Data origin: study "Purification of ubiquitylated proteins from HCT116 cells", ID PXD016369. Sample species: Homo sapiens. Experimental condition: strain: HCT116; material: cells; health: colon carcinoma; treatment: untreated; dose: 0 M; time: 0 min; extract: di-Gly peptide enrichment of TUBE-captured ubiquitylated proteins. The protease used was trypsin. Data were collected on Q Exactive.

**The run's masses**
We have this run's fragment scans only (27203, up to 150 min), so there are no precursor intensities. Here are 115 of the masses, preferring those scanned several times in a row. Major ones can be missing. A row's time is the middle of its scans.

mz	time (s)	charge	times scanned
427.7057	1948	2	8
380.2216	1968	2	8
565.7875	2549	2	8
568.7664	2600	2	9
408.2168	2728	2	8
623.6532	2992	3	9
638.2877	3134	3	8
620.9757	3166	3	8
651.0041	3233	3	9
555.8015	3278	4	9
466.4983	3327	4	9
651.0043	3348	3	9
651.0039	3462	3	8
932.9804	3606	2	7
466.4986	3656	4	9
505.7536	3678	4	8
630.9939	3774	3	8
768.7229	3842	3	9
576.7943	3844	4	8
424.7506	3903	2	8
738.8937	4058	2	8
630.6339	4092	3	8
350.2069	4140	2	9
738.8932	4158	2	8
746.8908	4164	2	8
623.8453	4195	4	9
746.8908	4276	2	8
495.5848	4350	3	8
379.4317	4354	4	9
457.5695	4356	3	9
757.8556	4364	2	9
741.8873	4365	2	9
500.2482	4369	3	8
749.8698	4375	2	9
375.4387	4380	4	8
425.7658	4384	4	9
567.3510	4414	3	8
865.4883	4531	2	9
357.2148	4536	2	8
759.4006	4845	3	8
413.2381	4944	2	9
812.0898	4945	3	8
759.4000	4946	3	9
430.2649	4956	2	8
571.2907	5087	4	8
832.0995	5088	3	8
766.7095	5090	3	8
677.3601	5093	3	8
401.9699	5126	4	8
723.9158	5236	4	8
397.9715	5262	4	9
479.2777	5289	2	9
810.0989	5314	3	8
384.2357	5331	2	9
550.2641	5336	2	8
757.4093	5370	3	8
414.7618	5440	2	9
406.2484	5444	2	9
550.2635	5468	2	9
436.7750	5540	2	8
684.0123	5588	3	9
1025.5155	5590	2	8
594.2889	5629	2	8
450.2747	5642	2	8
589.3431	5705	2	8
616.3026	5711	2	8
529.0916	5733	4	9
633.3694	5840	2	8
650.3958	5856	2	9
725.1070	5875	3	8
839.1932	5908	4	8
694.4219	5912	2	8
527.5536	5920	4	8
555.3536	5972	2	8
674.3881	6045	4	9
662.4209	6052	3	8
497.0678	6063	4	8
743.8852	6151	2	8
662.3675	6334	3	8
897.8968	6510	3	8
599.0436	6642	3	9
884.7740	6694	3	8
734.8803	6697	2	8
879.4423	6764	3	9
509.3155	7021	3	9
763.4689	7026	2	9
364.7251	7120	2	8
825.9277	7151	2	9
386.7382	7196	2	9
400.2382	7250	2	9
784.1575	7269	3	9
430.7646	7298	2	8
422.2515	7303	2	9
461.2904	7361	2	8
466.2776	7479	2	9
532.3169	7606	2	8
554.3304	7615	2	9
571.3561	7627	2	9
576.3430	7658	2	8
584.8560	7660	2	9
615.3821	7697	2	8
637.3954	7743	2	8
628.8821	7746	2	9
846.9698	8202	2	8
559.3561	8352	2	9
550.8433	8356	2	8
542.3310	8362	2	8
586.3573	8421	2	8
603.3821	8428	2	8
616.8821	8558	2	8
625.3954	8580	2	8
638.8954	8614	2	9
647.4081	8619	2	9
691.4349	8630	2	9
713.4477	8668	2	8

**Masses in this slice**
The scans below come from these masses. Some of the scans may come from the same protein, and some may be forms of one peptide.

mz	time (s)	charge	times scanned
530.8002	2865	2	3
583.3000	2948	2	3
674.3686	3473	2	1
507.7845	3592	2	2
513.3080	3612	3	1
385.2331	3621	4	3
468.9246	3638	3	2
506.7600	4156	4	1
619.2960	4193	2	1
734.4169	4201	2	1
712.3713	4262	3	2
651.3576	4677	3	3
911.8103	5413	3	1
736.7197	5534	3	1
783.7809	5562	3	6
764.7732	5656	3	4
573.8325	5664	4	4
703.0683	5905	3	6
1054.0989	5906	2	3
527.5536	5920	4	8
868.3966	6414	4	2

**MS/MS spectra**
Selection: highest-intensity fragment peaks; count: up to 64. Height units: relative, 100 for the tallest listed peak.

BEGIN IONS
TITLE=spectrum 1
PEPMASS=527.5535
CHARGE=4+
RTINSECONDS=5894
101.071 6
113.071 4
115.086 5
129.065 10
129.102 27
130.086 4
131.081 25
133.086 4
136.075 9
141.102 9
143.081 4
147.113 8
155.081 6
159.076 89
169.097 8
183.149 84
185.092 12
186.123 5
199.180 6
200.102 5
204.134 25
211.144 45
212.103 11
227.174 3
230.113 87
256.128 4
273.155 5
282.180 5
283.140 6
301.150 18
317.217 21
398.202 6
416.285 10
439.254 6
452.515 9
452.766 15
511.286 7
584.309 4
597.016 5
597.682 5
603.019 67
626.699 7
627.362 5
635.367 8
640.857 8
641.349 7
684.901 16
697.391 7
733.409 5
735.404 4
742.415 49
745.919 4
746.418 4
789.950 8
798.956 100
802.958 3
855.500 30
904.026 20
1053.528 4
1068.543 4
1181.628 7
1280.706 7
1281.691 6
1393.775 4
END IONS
Marked peaks:
m/z 798.956: y(14)(2+)
m/z 159.076: b(2)
m/z 230.113: b(3)
m/z 183.149: int PI-28
m/z 603.019: y(16)(3+)
m/z 742.415: y(13)(2+)
m/z 211.144: int PI
m/z 855.500: y(15)(2+)
m/z 129.102: y(1)-18
m/z 131.081: a(2)
m/z 204.134: y(2)
m/z 317.217: y(3)
m/z 904.026: y(16)(2+)
m/z 301.150: b(4)
m/z 684.901: y(12)(2+)
m/z 212.103: b(3)-18
m/z 129.065: int GA
m/z 416.285: y(4)
m/z 141.102: int AP-28
m/z 136.075: Y immonium
m/z 169.097: int AP
m/z 789.950: y(14)-18(2+)
m/z 635.367: y(11)(2+)
m/z 147.113: y(1)
m/z 626.699: y(17)(3+)
m/z 511.286: b(6)
m/z 283.140: b(4)-18
m/z 398.202: b(5)
m/z 439.254: int PIID
m/z 199.180: int II-28
m/z 101.071: int GA-28
m/z 186.123: y(2)-18
m/z 115.086: int AA-28
m/z 273.155: a(4)
m/z 200.102: int GAA
m/z 282.180: int API
m/z 733.409: y(13)-18(2+)
m/z 130.086: y(1)-17
m/z 143.081: int AA
m/z 227.174: int II
Top hit: TGAAPIIDVVRSGYYKVLGK
Posterior probability: 0.99

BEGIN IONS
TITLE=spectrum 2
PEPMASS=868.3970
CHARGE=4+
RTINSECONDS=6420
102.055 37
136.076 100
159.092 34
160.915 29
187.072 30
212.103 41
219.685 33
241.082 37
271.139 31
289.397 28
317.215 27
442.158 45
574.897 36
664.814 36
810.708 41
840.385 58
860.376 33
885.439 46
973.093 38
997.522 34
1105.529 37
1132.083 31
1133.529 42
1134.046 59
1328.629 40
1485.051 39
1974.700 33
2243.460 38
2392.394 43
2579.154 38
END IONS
Marked peaks:
m/z 136.076: Y immonium
m/z 885.439: y(14)(2+)
m/z 442.158: b(4)
m/z 1133.529: y(18)(2+)
m/z 212.103: b(2)
m/z 102.055: E immonium
m/z 997.522: y(8)
m/z 159.092: W immonium
m/z 317.215: y(3)
Top hit: NPDDITQEEYGEFYK(gg)SLTNDWEDHLAVK
Posterior probability: 0.60

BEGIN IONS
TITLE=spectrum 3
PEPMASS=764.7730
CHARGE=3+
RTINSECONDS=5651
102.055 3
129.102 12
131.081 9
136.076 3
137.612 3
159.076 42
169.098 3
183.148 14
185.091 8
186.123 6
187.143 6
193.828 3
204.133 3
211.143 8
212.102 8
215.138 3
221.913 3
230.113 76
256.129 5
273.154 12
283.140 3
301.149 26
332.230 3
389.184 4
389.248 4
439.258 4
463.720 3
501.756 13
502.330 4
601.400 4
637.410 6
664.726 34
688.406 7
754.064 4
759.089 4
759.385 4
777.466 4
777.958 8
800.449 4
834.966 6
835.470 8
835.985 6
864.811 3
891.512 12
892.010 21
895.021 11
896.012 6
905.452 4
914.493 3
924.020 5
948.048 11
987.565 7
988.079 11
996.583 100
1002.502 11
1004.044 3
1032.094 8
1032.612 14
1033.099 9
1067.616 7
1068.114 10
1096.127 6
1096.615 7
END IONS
Compared with scan 1, this peptide measures about 185.11 Da heavier. Shared peaks include that scan's b(2), b(3), b(4) and y(2). Moved by the same mass, divided by the ion's charge: that scan's y(1) to 332.230 (y(3) here), y(3) to 502.330 (y(5) here), y(4) to 601.400 (y(6) here), y(12)(2+) to 777.466 (y(14)(2+) here), y(13)(2+) to 834.966 (y(15)(2+) here).
Marked peaks:
m/z 996.583: y(18)(2+)
m/z 230.113: b(3)
m/z 159.076: b(2)
m/z 301.149: b(4)
m/z 892.010: y(16)(2+)+i
m/z 183.148: int PI-28
m/z 891.512: y(16)(2+)
m/z 273.154: a(4)
m/z 129.102: y(1)-18
m/z 948.048: y(17)(2+)
m/z 988.079: y(18)-17(2+)
m/z 1068.114: y(20)(2+)+i
m/z 131.081: a(2)
m/z 835.470: y(15)(2+)+i
m/z 1032.094: y(19)(2+)
m/z 211.143: int PI
m/z 212.102: b(3)-18
m/z 987.565: y(18)-18(2+)
m/z 1067.616: y(20)(2+)
m/z 1096.127: y(21)(2+)
m/z 834.966: y(15)(2+)
m/z 186.123: y(2)-18
m/z 389.248: y(4)
m/z 601.400: y(6)
m/z 759.089: precursor-17(3+)
m/z 502.330: y(5)
m/z 777.466: y(14)(2+)
m/z 283.140: b(4)-18
m/z 332.230: y(3)
m/z 136.076: Y immonium
m/z 204.133: y(2)
m/z 169.098: int AP
Top hit: TGAAPIIDVVRSGYYKVLGKGK
Posterior probability: 0.99

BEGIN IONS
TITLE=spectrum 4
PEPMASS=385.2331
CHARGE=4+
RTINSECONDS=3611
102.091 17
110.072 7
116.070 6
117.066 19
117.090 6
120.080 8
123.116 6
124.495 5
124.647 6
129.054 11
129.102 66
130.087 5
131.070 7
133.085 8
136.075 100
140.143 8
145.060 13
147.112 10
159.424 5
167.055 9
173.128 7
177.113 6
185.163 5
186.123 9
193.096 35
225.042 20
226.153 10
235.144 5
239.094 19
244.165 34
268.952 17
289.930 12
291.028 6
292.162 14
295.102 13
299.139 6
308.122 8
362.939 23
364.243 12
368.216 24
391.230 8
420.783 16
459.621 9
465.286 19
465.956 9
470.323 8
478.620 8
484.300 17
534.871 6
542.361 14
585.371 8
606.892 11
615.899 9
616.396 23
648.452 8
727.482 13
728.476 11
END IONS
Marked peaks:
m/z 136.075: Y immonium
m/z 129.102: y(1)-18
m/z 244.165: y(2)
m/z 117.066: a(2)
m/z 465.286: y(12)(3+)
m/z 484.300: y(13)(3+)
m/z 420.783: y(8)(2+)
m/z 542.361: y(5)
m/z 727.482: y(7)
m/z 145.060: b(2)
m/z 364.243: y(7)(2+)
m/z 147.112: y(1)
m/z 226.153: y(2)-18
m/z 615.899: y(11)(2+)
m/z 470.323: y(9)(2+)
m/z 391.230: int YKV
m/z 308.122: b(3)
m/z 130.087: y(1)-17
Top hit: SGYYKVLGKGKLPK
Posterior probability: 0.99

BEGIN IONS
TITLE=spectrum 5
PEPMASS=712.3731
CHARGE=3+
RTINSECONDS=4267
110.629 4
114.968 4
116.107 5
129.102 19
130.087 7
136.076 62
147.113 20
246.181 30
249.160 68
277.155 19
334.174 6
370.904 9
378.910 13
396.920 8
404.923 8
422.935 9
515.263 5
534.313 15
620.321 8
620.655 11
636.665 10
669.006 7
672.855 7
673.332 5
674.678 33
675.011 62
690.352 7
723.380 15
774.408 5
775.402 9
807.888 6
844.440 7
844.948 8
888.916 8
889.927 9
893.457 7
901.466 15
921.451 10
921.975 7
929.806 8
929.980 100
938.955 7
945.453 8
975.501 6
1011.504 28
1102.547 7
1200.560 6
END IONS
Marked peaks:
m/z 929.980: y(15)(2+)
m/z 249.160: a(2)
m/z 136.076: Y immonium
m/z 675.011: y(16)(3+)+i
m/z 674.678: y(16)(3+)
m/z 246.181: y(2)
m/z 1011.504: y(16)(2+)
m/z 147.113: y(1)
m/z 129.102: y(1)-18
m/z 277.155: b(2)
m/z 901.466: y(14)(2+)
m/z 723.380: y(12)(2+)
m/z 620.655: y(15)(3+)+i
m/z 921.451: y(15)-17(2+)
m/z 775.402: y(6)
m/z 620.321: y(15)(3+)
m/z 844.948: y(13)(2+)+i
m/z 945.453: b(15)(2+)
m/z 690.352: b(5)
m/z 672.855: y(11)(2+)
m/z 844.440: y(13)(2+)
m/z 130.087: y(1)-17
m/z 334.174: b(3)
m/z 673.332: b(5)-17
Top hit: IYGNK(gg)TELLVDRDEEVK
Posterior probability: 0.99

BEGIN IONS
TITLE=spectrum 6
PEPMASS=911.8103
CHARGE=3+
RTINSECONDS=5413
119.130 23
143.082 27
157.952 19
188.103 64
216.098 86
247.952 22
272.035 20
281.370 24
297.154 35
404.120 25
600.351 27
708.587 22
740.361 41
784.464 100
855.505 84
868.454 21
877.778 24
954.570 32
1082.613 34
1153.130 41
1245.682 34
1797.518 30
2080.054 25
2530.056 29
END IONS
Marked peaks:
m/z 784.464: y(7)
m/z 216.098: b(2)
m/z 855.505: y(8)
m/z 188.103: a(2)
m/z 297.154: b(3)-18
m/z 1245.682: y(11)
m/z 1082.613: y(10)
m/z 954.570: y(9)
Top hit: NTVDPTFQETLK(gg)YQVAPAQLVTR
Posterior probability: 0.90

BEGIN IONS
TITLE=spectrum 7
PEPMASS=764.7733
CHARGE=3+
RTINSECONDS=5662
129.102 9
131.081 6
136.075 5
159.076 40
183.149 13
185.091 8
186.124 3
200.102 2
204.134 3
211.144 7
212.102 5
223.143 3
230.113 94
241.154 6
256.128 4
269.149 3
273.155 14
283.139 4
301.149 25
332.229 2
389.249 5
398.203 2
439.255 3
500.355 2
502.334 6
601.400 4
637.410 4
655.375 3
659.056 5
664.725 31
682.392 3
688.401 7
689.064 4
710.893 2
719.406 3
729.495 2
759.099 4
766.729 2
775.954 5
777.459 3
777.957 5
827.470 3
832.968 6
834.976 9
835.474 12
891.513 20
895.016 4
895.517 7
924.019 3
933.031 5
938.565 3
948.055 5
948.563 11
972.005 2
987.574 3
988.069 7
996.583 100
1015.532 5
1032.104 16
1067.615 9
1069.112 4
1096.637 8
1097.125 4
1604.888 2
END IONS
Same precursor as scan 3 and at about the same time. The peaks in common include scan 3's y(6), y(14)(2+), y(15)(2+), y(16)(2+), y(17)(2+), y(18)(2+), y(19)(2+) and y(20)(2+).
Marked peaks:
m/z 996.583: y(18)(2+)
m/z 230.113: b(3)
m/z 159.076: b(2)
m/z 301.149: b(4)
m/z 891.513: y(16)(2+)
m/z 1032.104: y(19)(2+)
m/z 273.155: a(4)
m/z 183.149: int PI-28
m/z 835.474: y(15)(2+)+i
m/z 948.563: y(17)(2+)+i
m/z 1067.615: y(20)(2+)
m/z 129.102: y(1)-18
m/z 834.976: y(15)(2+)
m/z 688.401: y(19)(3+)
m/z 988.069: y(18)-17(2+)
m/z 211.144: int PI
m/z 131.081: a(2)
m/z 502.334: y(5)
m/z 948.055: y(17)(2+)
m/z 389.249: y(4)
m/z 212.102: b(3)-18
m/z 136.075: Y immonium
m/z 777.957: y(14)(2+)+i
m/z 759.099: precursor-17(3+)
m/z 283.139: b(4)-18
m/z 601.400: y(6)
m/z 987.574: y(18)-18(2+)
m/z 777.459: y(14)(2+)
m/z 204.134: y(2)
m/z 719.406: y(13)-17(2+)
m/z 186.124: y(2)-18
m/z 439.255: int PIID
m/z 332.229: y(3)
m/z 200.102: int GAA
m/z 398.203: b(5)
m/z 729.495: y(7)
Top hit: TGAAPIIDVVRSGYYKVLGKGK
Posterior probability: 0.99

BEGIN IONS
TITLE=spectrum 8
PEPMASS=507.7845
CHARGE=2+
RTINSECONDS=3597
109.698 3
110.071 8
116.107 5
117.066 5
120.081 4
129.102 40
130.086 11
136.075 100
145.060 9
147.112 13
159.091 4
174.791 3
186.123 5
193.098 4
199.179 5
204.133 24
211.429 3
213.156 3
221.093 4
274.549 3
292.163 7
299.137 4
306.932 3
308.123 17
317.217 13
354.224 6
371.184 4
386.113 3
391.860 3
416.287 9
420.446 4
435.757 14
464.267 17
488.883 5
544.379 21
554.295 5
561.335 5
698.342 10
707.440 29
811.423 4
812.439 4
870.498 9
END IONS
Compared with scan 4, the neutral mass is about 523.35 Da lighter. The peaks in common include that scan's b(2), b(3) and y(1). Moved by the same mass, divided by the ion's charge: that scan's y(7) to 204.133 (y(2) here), y(11)(2+) to 354.224 (y(6)(2+) here).
Marked peaks:
m/z 136.075: Y immonium
m/z 129.102: y(1)-18
m/z 707.440: y(6)
m/z 204.133: y(2)
m/z 544.379: y(5)
m/z 308.123: b(3)
m/z 464.267: y(8)(2+)
m/z 435.757: y(7)(2+)
m/z 317.217: y(3)
m/z 147.112: y(1)
m/z 130.086: y(1)-17
m/z 698.342: b(6)
m/z 416.287: y(4)
m/z 870.498: y(7)
m/z 145.060: b(2)
m/z 292.163: int YK
m/z 354.224: y(6)(2+)
m/z 117.066: a(2)
m/z 186.123: y(2)-18
m/z 554.295: int YYKV
m/z 811.423: b(7)
m/z 221.093: int GY
m/z 193.098: int GY-28
Top hit: SGYYKVLGK
Posterior probability: 0.99

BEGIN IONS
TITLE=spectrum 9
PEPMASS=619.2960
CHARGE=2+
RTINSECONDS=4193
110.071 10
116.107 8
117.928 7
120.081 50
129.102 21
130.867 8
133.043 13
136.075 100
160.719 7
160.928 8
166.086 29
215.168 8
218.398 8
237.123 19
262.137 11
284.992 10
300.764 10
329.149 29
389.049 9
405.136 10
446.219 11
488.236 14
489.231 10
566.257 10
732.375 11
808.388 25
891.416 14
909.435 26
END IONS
Marked peaks:
m/z 136.075: Y immonium
m/z 120.081: F immonium
m/z 166.086: y(1)
m/z 329.149: y(2)
m/z 909.435: b(7)
m/z 808.388: b(6)
m/z 891.416: b(7)-18
m/z 446.219: b(7)-18(2+)
m/z 566.257: b(4)
m/z 110.071: H immonium
Top hit: AK(gg)HDELTYF
Posterior probability: 0.99

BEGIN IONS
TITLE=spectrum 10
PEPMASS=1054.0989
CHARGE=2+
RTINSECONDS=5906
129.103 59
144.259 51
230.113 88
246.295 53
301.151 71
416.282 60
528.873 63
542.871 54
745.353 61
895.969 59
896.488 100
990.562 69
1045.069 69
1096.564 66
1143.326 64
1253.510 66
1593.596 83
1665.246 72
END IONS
The same neutral mass as scan 1, in a different charge state and at about the same time. Recurring here: that scan's b(3), b(4) and y(4).
Marked peaks:
m/z 230.113: b(3)
m/z 301.151: b(4)
m/z 416.282: y(4)
m/z 129.103: y(1)-18
Top hit: TGAAPIIDVVRSGYYKVLGK
Posterior probability: 0.60

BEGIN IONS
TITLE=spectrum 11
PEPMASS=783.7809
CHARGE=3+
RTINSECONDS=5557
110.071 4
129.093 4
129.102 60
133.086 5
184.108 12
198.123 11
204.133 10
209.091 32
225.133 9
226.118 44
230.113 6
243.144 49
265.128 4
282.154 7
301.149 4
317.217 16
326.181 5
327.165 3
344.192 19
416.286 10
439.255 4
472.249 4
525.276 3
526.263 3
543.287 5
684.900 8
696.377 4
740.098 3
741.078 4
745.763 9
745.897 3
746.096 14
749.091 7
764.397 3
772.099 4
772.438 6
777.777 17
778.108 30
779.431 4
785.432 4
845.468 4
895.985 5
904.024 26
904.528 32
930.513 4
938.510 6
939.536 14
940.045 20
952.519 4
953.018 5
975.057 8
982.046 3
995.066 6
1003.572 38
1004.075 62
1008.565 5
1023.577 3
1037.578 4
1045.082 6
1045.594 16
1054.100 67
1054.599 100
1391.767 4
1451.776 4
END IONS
Relative to scan 1, the neutral mass is about 242.14 Da heavier. Recurring here: scan 1's y(2), y(3), y(4), y(12)(2+) and y(16)(2+). Shifted by that mass: scan 1's b(3) to 472.249 (b(5) here), b(4) to 543.287 (b(6) here).
Marked peaks:
m/z 1054.599: y(20)(2+)+i
m/z 1054.100: y(20)(2+)
m/z 1004.075: y(19)(2+)+i
m/z 129.102: y(1)-18
m/z 243.144: b(2)
m/z 226.118: b(2)-17
m/z 1003.572: y(19)(2+)
m/z 904.528: y(16)(2+)+i
m/z 778.108: precursor-17(3+)
m/z 904.024: y(16)(2+)
m/z 940.045: y(17)(2+)+i
m/z 344.192: b(3)
m/z 777.777: precursor-18(3+)
m/z 317.217: y(3)
m/z 939.536: y(17)(2+)
m/z 746.096: y(21)(3+)+i
m/z 204.133: y(2)
m/z 416.286: y(4)
m/z 225.133: b(2)-18
m/z 745.763: y(21)(3+)
m/z 975.057: y(18)(2+)
m/z 684.900: y(12)(2+)
m/z 995.066: y(19)-17(2+)
m/z 230.113: int TGA
m/z 1045.082: y(20)-18(2+)
m/z 326.181: b(3)-18
m/z 543.287: b(6)
m/z 301.149: int TGAA
m/z 439.255: int PIID
m/z 472.249: b(5)
m/z 327.165: b(3)-17
m/z 526.263: b(6)-17
m/z 525.276: b(6)-18
Top hit: NKTGAAPIIDVVRSGYYKVLGK
Posterior probability: 0.90

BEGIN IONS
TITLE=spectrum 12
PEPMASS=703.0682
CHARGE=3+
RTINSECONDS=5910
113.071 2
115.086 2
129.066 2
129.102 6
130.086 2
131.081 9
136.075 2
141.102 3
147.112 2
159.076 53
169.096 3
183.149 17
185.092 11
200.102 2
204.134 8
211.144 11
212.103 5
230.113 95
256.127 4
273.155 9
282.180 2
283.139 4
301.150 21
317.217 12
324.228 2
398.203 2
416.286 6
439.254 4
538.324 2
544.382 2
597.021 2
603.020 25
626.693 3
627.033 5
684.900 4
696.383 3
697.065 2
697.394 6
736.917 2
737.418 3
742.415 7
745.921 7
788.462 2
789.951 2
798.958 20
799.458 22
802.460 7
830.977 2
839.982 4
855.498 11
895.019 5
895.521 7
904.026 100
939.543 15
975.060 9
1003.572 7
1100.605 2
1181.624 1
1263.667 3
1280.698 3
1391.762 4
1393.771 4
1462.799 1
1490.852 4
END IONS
Same neutral mass as scan 1, in a different charge state and at about the same time. Shared peaks include scan 1's y(2), y(3), y(4), y(12)(2+), y(13)(2+), y(14)(2+), y(15)(2+) and y(16)(2+).
Marked peaks:
m/z 904.026: y(16)(2+)
m/z 230.113: b(3)
m/z 159.076: b(2)
m/z 799.458: y(14)(2+)+i
m/z 301.150: b(4)
m/z 798.958: y(14)(2+)
m/z 183.149: int PI-28
m/z 939.543: y(17)(2+)
m/z 317.217: y(3)
m/z 211.144: int PI
m/z 855.498: y(15)(2+)
m/z 975.060: y(18)(2+)
m/z 273.155: a(4)
m/z 131.081: a(2)
m/z 204.134: y(2)
m/z 742.415: y(13)(2+)
m/z 895.521: y(16)-18(2+)+i
m/z 1003.572: y(19)(2+)
m/z 129.102: y(1)-18
m/z 697.394: precursor-17(3+)
m/z 416.286: y(4)
m/z 212.103: b(3)-18
m/z 895.019: y(16)-18(2+)
m/z 684.900: y(12)(2+)
m/z 283.139: b(4)-18
m/z 439.254: int PIID
m/z 169.096: int AP
m/z 141.102: int AP-28
m/z 200.102: int GAA
m/z 147.112: y(1)
m/z 398.203: b(5)
m/z 538.324: int PIIDV
m/z 544.382: y(5)
m/z 129.066: int GA
m/z 136.075: Y immonium
m/z 324.228: int PII
m/z 697.065: precursor-18(3+)
m/z 130.086: y(1)-17
m/z 789.951: y(14)-18(2+)
m/z 282.180: int API
Top hit: TGAAPIIDVVRSGYYKVLGK
Posterior probability: 0.99

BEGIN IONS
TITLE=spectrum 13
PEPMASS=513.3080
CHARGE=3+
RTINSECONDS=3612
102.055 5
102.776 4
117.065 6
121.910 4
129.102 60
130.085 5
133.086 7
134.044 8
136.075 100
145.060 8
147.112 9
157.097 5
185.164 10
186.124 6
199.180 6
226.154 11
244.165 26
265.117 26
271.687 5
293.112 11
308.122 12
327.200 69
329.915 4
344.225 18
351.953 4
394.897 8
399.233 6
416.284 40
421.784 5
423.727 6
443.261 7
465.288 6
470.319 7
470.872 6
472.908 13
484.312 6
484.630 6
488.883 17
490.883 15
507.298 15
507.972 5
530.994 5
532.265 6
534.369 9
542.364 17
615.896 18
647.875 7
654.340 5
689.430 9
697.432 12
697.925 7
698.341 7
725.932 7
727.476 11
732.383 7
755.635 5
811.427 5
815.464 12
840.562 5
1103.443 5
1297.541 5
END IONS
Same neutral mass as scan 4, at another charge and at about the same time. Shared peaks include scan 4's b(3), y(1), y(2), y(5), y(7), y(9)(2+), y(11)(2+) and y(12)(3+).
Marked peaks:
m/z 136.075: Y immonium
m/z 129.102: y(1)-18
m/z 244.165: y(2)
m/z 615.896: y(11)(2+)
m/z 542.364: y(5)
m/z 507.298: precursor-18(3+)
m/z 308.122: b(3)
m/z 697.432: y(12)(2+)
m/z 727.476: y(7)
m/z 226.154: y(2)-18
m/z 534.369: y(10)(2+)
m/z 147.112: y(1)
m/z 145.060: b(2)
m/z 698.341: b(6)
m/z 470.319: y(9)(2+)
m/z 725.932: y(13)(2+)
m/z 647.875: b(12)(2+)
m/z 465.288: y(12)(3+)
m/z 117.065: a(2)
m/z 811.427: b(7)
m/z 271.687: y(5)(2+)
m/z 840.562: y(8)
m/z 130.085: y(1)-17
Top hit: SGYYKVLGKGKLPK
Posterior probability: 0.99

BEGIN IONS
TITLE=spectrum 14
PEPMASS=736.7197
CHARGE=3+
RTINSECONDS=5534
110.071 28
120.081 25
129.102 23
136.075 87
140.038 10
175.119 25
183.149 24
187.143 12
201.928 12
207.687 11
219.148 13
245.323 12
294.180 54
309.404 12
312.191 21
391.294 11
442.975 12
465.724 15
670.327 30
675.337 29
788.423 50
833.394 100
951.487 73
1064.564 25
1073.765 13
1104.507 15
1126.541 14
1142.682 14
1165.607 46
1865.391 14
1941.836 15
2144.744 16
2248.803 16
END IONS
Marked peaks:
m/z 833.394: b(7)
m/z 136.075: Y immonium
m/z 951.487: y(6)
m/z 294.180: int PIT-18
m/z 788.423: y(5)
m/z 1165.607: y(8)
m/z 670.327: b(6)
m/z 675.337: y(4)
m/z 110.071: H immonium
m/z 175.119: y(1)
m/z 120.081: F immonium
m/z 1064.564: y(7)
m/z 312.191: int PIT
m/z 465.724: b(8)(2+)
m/z 1126.541: b(10)-18
Top hit: HSQFIGYPITLYLEK(gg)ER
Posterior probability: 0.75
Also possible: HSQFLGYPITLYLEK(gg)ER, probability 0.25

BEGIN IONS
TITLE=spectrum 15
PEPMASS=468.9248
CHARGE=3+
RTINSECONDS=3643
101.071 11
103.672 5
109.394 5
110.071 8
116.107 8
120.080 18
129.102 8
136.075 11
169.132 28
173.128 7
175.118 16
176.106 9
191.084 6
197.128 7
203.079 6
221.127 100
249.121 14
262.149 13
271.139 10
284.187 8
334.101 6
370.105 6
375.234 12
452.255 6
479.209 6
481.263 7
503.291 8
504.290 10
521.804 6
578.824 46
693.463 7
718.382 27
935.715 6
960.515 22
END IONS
Marked peaks:
m/z 221.127: a(2)
m/z 578.824: y(9)(2+)
m/z 169.132: int PV-28
m/z 718.382: y(6)
m/z 960.515: y(7)
m/z 120.080: F immonium
m/z 175.118: y(1)
m/z 249.121: b(2)
m/z 262.149: y(2)
m/z 375.234: y(3)
m/z 101.071: Q immonium
m/z 503.291: y(4)
m/z 197.128: int PV
Top hit: TFPVK(gg)SQQLSR
Posterior probability: 0.99

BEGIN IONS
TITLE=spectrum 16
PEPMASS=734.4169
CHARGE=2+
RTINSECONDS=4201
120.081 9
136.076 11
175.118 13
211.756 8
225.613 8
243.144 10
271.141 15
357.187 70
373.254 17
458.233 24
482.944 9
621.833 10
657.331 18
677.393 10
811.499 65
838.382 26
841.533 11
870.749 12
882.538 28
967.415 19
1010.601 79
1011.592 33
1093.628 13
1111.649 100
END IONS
Marked peaks:
m/z 1111.649: y(11)
m/z 1010.601: y(10)
m/z 357.187: b(2)
m/z 811.499: y(7)
m/z 882.538: y(8)
m/z 458.233: b(3)
m/z 657.331: b(6)
m/z 373.254: y(3)
m/z 175.118: y(1)
m/z 1093.628: y(11)-18
m/z 677.393: y(12)(2+)
Top hit: NK(gg)TGAAPIIDVVR
Posterior probability: 0.99

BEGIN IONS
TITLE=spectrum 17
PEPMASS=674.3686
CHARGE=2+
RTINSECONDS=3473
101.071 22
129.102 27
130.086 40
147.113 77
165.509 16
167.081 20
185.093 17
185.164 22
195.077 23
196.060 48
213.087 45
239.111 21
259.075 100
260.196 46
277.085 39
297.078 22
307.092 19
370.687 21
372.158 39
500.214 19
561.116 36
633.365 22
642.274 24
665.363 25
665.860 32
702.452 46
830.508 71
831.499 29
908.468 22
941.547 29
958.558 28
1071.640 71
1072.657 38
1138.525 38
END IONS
Marked peaks:
m/z 259.075: b(2)-18
m/z 147.113: y(1)
m/z 830.508: y(6)
m/z 1071.640: y(8)
m/z 260.196: y(2)
m/z 702.452: y(5)
m/z 213.087: b(2)-64
m/z 130.086: y(1)-17
m/z 372.158: b(3)-18
m/z 277.085: b(2)
m/z 665.860: precursor-17(2+)
m/z 941.547: y(7)-17
m/z 958.558: y(7)
m/z 129.102: y(1)-18
m/z 665.363: precursor-18(2+)
m/z 101.071: Q immonium
m/z 500.214: b(4)-18
Top hit: EM(ox)LQQSK(gg)ILK
Posterior probability: 0.99

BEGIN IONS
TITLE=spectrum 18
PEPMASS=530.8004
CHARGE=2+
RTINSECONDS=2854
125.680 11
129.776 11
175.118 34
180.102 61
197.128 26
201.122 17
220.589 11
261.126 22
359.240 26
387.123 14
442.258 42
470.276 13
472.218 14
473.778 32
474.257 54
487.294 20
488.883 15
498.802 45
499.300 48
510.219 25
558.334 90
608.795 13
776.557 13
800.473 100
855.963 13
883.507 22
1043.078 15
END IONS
Marked peaks:
m/z 800.473: y(6)
m/z 558.334: y(5)
m/z 474.257: y(7)(2+)
m/z 499.300: precursor-64(2+)+i
m/z 498.802: precursor-64(2+)
m/z 442.258: y(7)-64(2+)
m/z 175.118: y(1)
m/z 197.128: b(2)-64
m/z 359.240: y(3)
m/z 261.126: b(2)
m/z 883.507: y(7)-64
m/z 487.294: y(4)
m/z 470.276: y(4)-17
Top hit: IM(ox)K(gg)AQALR
Posterior probability: 0.99

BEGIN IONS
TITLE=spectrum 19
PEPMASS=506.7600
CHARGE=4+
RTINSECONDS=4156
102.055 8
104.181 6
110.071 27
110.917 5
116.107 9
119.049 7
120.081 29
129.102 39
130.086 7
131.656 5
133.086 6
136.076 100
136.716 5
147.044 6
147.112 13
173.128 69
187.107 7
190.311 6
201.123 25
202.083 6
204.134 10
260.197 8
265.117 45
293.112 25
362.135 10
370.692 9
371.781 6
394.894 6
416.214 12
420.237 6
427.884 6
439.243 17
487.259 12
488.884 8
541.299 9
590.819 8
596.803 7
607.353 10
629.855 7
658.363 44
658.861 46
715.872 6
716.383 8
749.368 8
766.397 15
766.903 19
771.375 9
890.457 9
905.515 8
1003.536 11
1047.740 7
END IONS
Marked peaks:
m/z 136.076: Y immonium
m/z 658.861: y(11)(2+)+i
m/z 265.117: a(2)
m/z 658.363: y(11)(2+)
m/z 129.102: y(1)-18
m/z 293.112: b(2)
m/z 766.903: y(13)(2+)+i
m/z 439.243: y(11)(3+)
m/z 766.397: y(13)(2+)
m/z 147.112: y(1)
m/z 1003.536: y(8)
m/z 362.135: b(3)-18
m/z 890.457: y(7)
m/z 541.299: int PSKLD
m/z 260.197: y(2)
m/z 102.055: E immonium
m/z 130.086: y(1)-17
m/z 715.872: y(12)(2+)
Top hit: YESLTDPSKLDSGK(gg)ELK
Posterior probability: 0.99

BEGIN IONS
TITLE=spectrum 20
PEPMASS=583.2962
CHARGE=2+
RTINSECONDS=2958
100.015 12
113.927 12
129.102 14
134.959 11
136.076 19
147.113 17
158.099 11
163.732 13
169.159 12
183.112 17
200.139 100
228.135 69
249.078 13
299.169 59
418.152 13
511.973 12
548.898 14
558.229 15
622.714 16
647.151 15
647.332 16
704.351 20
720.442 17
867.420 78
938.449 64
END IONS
Marked peaks:
m/z 200.139: a(2)
m/z 867.420: y(6)
m/z 228.135: b(2)
m/z 938.449: y(7)
m/z 299.169: b(3)
m/z 704.351: y(5)
m/z 136.076: Y immonium
m/z 147.113: y(1)
m/z 647.332: y(4)
m/z 129.102: y(1)-18
Top hit: NLAYGEEK(gg)K
Posterior probability: 0.98

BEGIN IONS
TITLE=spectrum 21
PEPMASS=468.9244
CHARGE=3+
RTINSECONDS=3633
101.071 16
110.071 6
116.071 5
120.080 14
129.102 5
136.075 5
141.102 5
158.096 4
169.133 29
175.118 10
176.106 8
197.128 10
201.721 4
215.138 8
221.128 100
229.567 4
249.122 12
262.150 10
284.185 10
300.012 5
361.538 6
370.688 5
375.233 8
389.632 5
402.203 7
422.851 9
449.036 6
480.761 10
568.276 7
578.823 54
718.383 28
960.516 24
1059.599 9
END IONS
The same precursor as scan 15 and at about the same time. The peaks in common include that scan's b(2), y(1), y(2), y(3), y(6), y(7) and y(9)(2+).
Marked peaks:
m/z 221.128: a(2)
m/z 578.823: y(9)(2+)
m/z 169.133: int PV-28
m/z 718.383: y(6)
m/z 960.516: y(7)
m/z 101.071: Q immonium
m/z 120.080: F immonium
m/z 249.122: b(2)
m/z 197.128: int PV
m/z 262.150: y(2)
m/z 175.118: y(1)
m/z 480.761: y(7)(2+)
m/z 375.233: y(3)
Top hit: TFPVK(gg)SQQLSR
Posterior probability: 0.99

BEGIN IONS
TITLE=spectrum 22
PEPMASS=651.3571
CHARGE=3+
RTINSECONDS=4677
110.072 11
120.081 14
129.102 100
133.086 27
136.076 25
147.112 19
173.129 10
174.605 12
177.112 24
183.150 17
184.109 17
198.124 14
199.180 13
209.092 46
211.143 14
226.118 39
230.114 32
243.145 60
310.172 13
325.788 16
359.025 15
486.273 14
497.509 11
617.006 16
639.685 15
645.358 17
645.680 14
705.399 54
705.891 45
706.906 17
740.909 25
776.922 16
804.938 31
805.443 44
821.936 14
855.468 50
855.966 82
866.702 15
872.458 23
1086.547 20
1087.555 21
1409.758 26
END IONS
Relative to scan 11, the neutral mass is about 397.27 Da lighter. Recurring here: that scan's b(2). Shifted by that mass, divided by the ion's charge: that scan's y(12)(2+) to 486.273 (y(8)(2+) here), y(16)(2+) to 705.399 (y(12)(2+) here), y(17)(2+) to 740.909 (y(13)(2+) here), y(19)(2+) to 804.938 (y(15)(2+) here), y(20)(2+) to 855.468 (y(16)(2+) here).
Marked peaks:
m/z 129.102: y(1)-18
m/z 855.966: y(16)(2+)+i
m/z 243.145: b(2)
m/z 705.399: y(12)(2+)
m/z 855.468: y(16)(2+)
m/z 805.443: y(15)(2+)+i
m/z 226.118: b(2)-17
m/z 230.114: int TGA
m/z 804.938: y(15)(2+)
m/z 1409.758: y(12)
m/z 136.076: Y immonium
m/z 740.909: y(13)(2+)
m/z 872.458: y(7)
m/z 1087.555: y(9)+i
m/z 1086.547: y(9)
m/z 147.112: y(1)
m/z 645.358: precursor-18(3+)
m/z 183.150: int PI-28
m/z 645.680: precursor-17(3+)
m/z 211.143: int PI
m/z 486.273: y(8)(2+)
m/z 821.936: b(16)(2+)
m/z 310.172: y(2)
Top hit: NKTGAAPIIDVVRSGYYK
Posterior probability: 0.99

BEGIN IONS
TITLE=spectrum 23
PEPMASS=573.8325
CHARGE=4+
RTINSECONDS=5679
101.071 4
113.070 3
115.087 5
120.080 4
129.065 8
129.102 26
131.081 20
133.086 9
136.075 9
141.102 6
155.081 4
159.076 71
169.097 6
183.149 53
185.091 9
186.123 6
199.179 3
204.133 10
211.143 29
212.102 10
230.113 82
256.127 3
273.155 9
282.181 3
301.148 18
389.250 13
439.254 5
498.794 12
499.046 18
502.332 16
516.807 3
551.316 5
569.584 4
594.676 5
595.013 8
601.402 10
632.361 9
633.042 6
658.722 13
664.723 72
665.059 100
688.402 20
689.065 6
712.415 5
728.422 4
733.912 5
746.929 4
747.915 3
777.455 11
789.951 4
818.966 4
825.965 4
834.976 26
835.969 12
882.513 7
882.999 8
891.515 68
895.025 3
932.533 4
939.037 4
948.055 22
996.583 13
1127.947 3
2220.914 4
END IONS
The same neutral mass as scan 7, in a different charge state and at about the same time. The peaks in common include that scan's y(5), y(6), y(14)(2+), y(15)(2+), y(16)(2+), y(17)(2+), y(18)(2+) and y(19)(3+).
Marked peaks:
m/z 665.059: y(18)(3+)+i
m/z 230.113: b(3)
m/z 664.723: y(18)(3+)
m/z 159.076: b(2)
m/z 891.515: y(16)(2+)
m/z 183.149: int PI-28
m/z 211.143: int PI
m/z 129.102: y(1)-18
m/z 834.976: y(15)(2+)
m/z 948.055: y(17)(2+)
m/z 131.081: a(2)
m/z 688.402: y(19)(3+)
m/z 301.148: b(4)
m/z 502.332: y(5)
m/z 996.583: y(18)(2+)
m/z 389.250: y(4)
m/z 777.455: y(14)(2+)
m/z 601.402: y(6)
m/z 204.133: y(2)
m/z 212.102: b(3)-18
m/z 273.155: a(4)
m/z 136.075: Y immonium
m/z 129.065: int GA
m/z 595.013: y(16)(3+)+i
m/z 882.999: y(16)-17(2+)
m/z 882.513: y(16)-18(2+)
m/z 141.102: int AP-28
m/z 186.123: y(2)-18
m/z 169.097: int AP
m/z 439.254: int PIID
m/z 594.676: y(16)(3+)
m/z 825.965: y(15)-18(2+)
m/z 101.071: int GA-28
m/z 282.181: int API
Top hit: TGAAPIIDVVRSGYYKVLGKGK
Posterior probability: 0.99

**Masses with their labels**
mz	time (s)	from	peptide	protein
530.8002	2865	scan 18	IM(ox)K(gg)AQALR	HSP90AB1 (or a close relative)
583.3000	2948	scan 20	NLAYGEEK(gg)K	SYTL3
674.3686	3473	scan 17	EM(ox)LQQSK(gg)ILK	HSP90AB1 (or a close relative)
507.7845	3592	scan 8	SGYYKVLGK	RPL27A
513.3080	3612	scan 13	SGYYKVLGKGKLPK	RPL27A
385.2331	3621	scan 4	SGYYKVLGKGKLPK	RPL27A
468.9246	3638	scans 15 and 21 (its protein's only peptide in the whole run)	TFPVK(gg)SQQLSR	CKAP2L (rests on one peptide)
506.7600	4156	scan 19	YESLTDPSKLDSGK(gg)ELK	HSP90AB1 (or a close relative)
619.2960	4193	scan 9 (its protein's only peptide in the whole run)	AK(gg)HDELTYF	CSTB (rests on one peptide)
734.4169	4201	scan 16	NK(gg)TGAAPIIDVVR	RPL27A
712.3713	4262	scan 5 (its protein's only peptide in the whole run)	IYGNK(gg)TELLVDRDEEVK	ETNK1 (rests on one peptide)
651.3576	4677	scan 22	NKTGAAPIIDVVRSGYYK	RPL27A
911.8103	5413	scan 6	NTVDPTFQETLK(gg)YQVAPAQLVTR	SYTL3
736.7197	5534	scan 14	HSQFIGYPITLYLEK(gg)ER (I or L uncertain)	HSP90AB1 (or a close relative)
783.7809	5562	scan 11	NKTGAAPIIDVVRSGYYKVLGK	RPL27A
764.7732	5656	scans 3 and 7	TGAAPIIDVVRSGYYKVLGKGK	RPL27A
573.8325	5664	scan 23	TGAAPIIDVVRSGYYKVLGKGK	RPL27A
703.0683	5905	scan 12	TGAAPIIDVVRSGYYKVLGK	RPL27A
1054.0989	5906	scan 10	TGAAPIIDVVRSGYYKVLGK (uncertain)	RPL27A, if the peptide is right
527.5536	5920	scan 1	TGAAPIIDVVRSGYYKVLGK	RPL27A
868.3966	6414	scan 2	NPDDITQEEYGEFYK(gg)SLTNDWEDHLAVK (uncertain)	HSP90AB1, if the peptide is right

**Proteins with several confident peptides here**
- Scans 1, 3, 4, 7, 8, 11, 12, 13, 16, 22 and 23: 7 peptides of Large ribosomal subunit protein uL15 (RPL27A, P46776). These scans cover residues 93-119 of its 148 residues. Scan 10 may belong here too.
- Scans 6 and 20: 2 peptides of Synaptotagmin-like protein 3 (SYTL3, Q4VX76). These scans cover residues 332-340 and 368-390 of its 610 residues.
- Scans 14, 17, 18 and 19: 4 peptides of Heat shock protein HSP 90-beta (HSP90AB1, P08238). These scans cover residues 56-72, 205-221, 393-402 and 605-612 of its 724 residues. Each could also come from a close relative. Scan 2 may belong here too.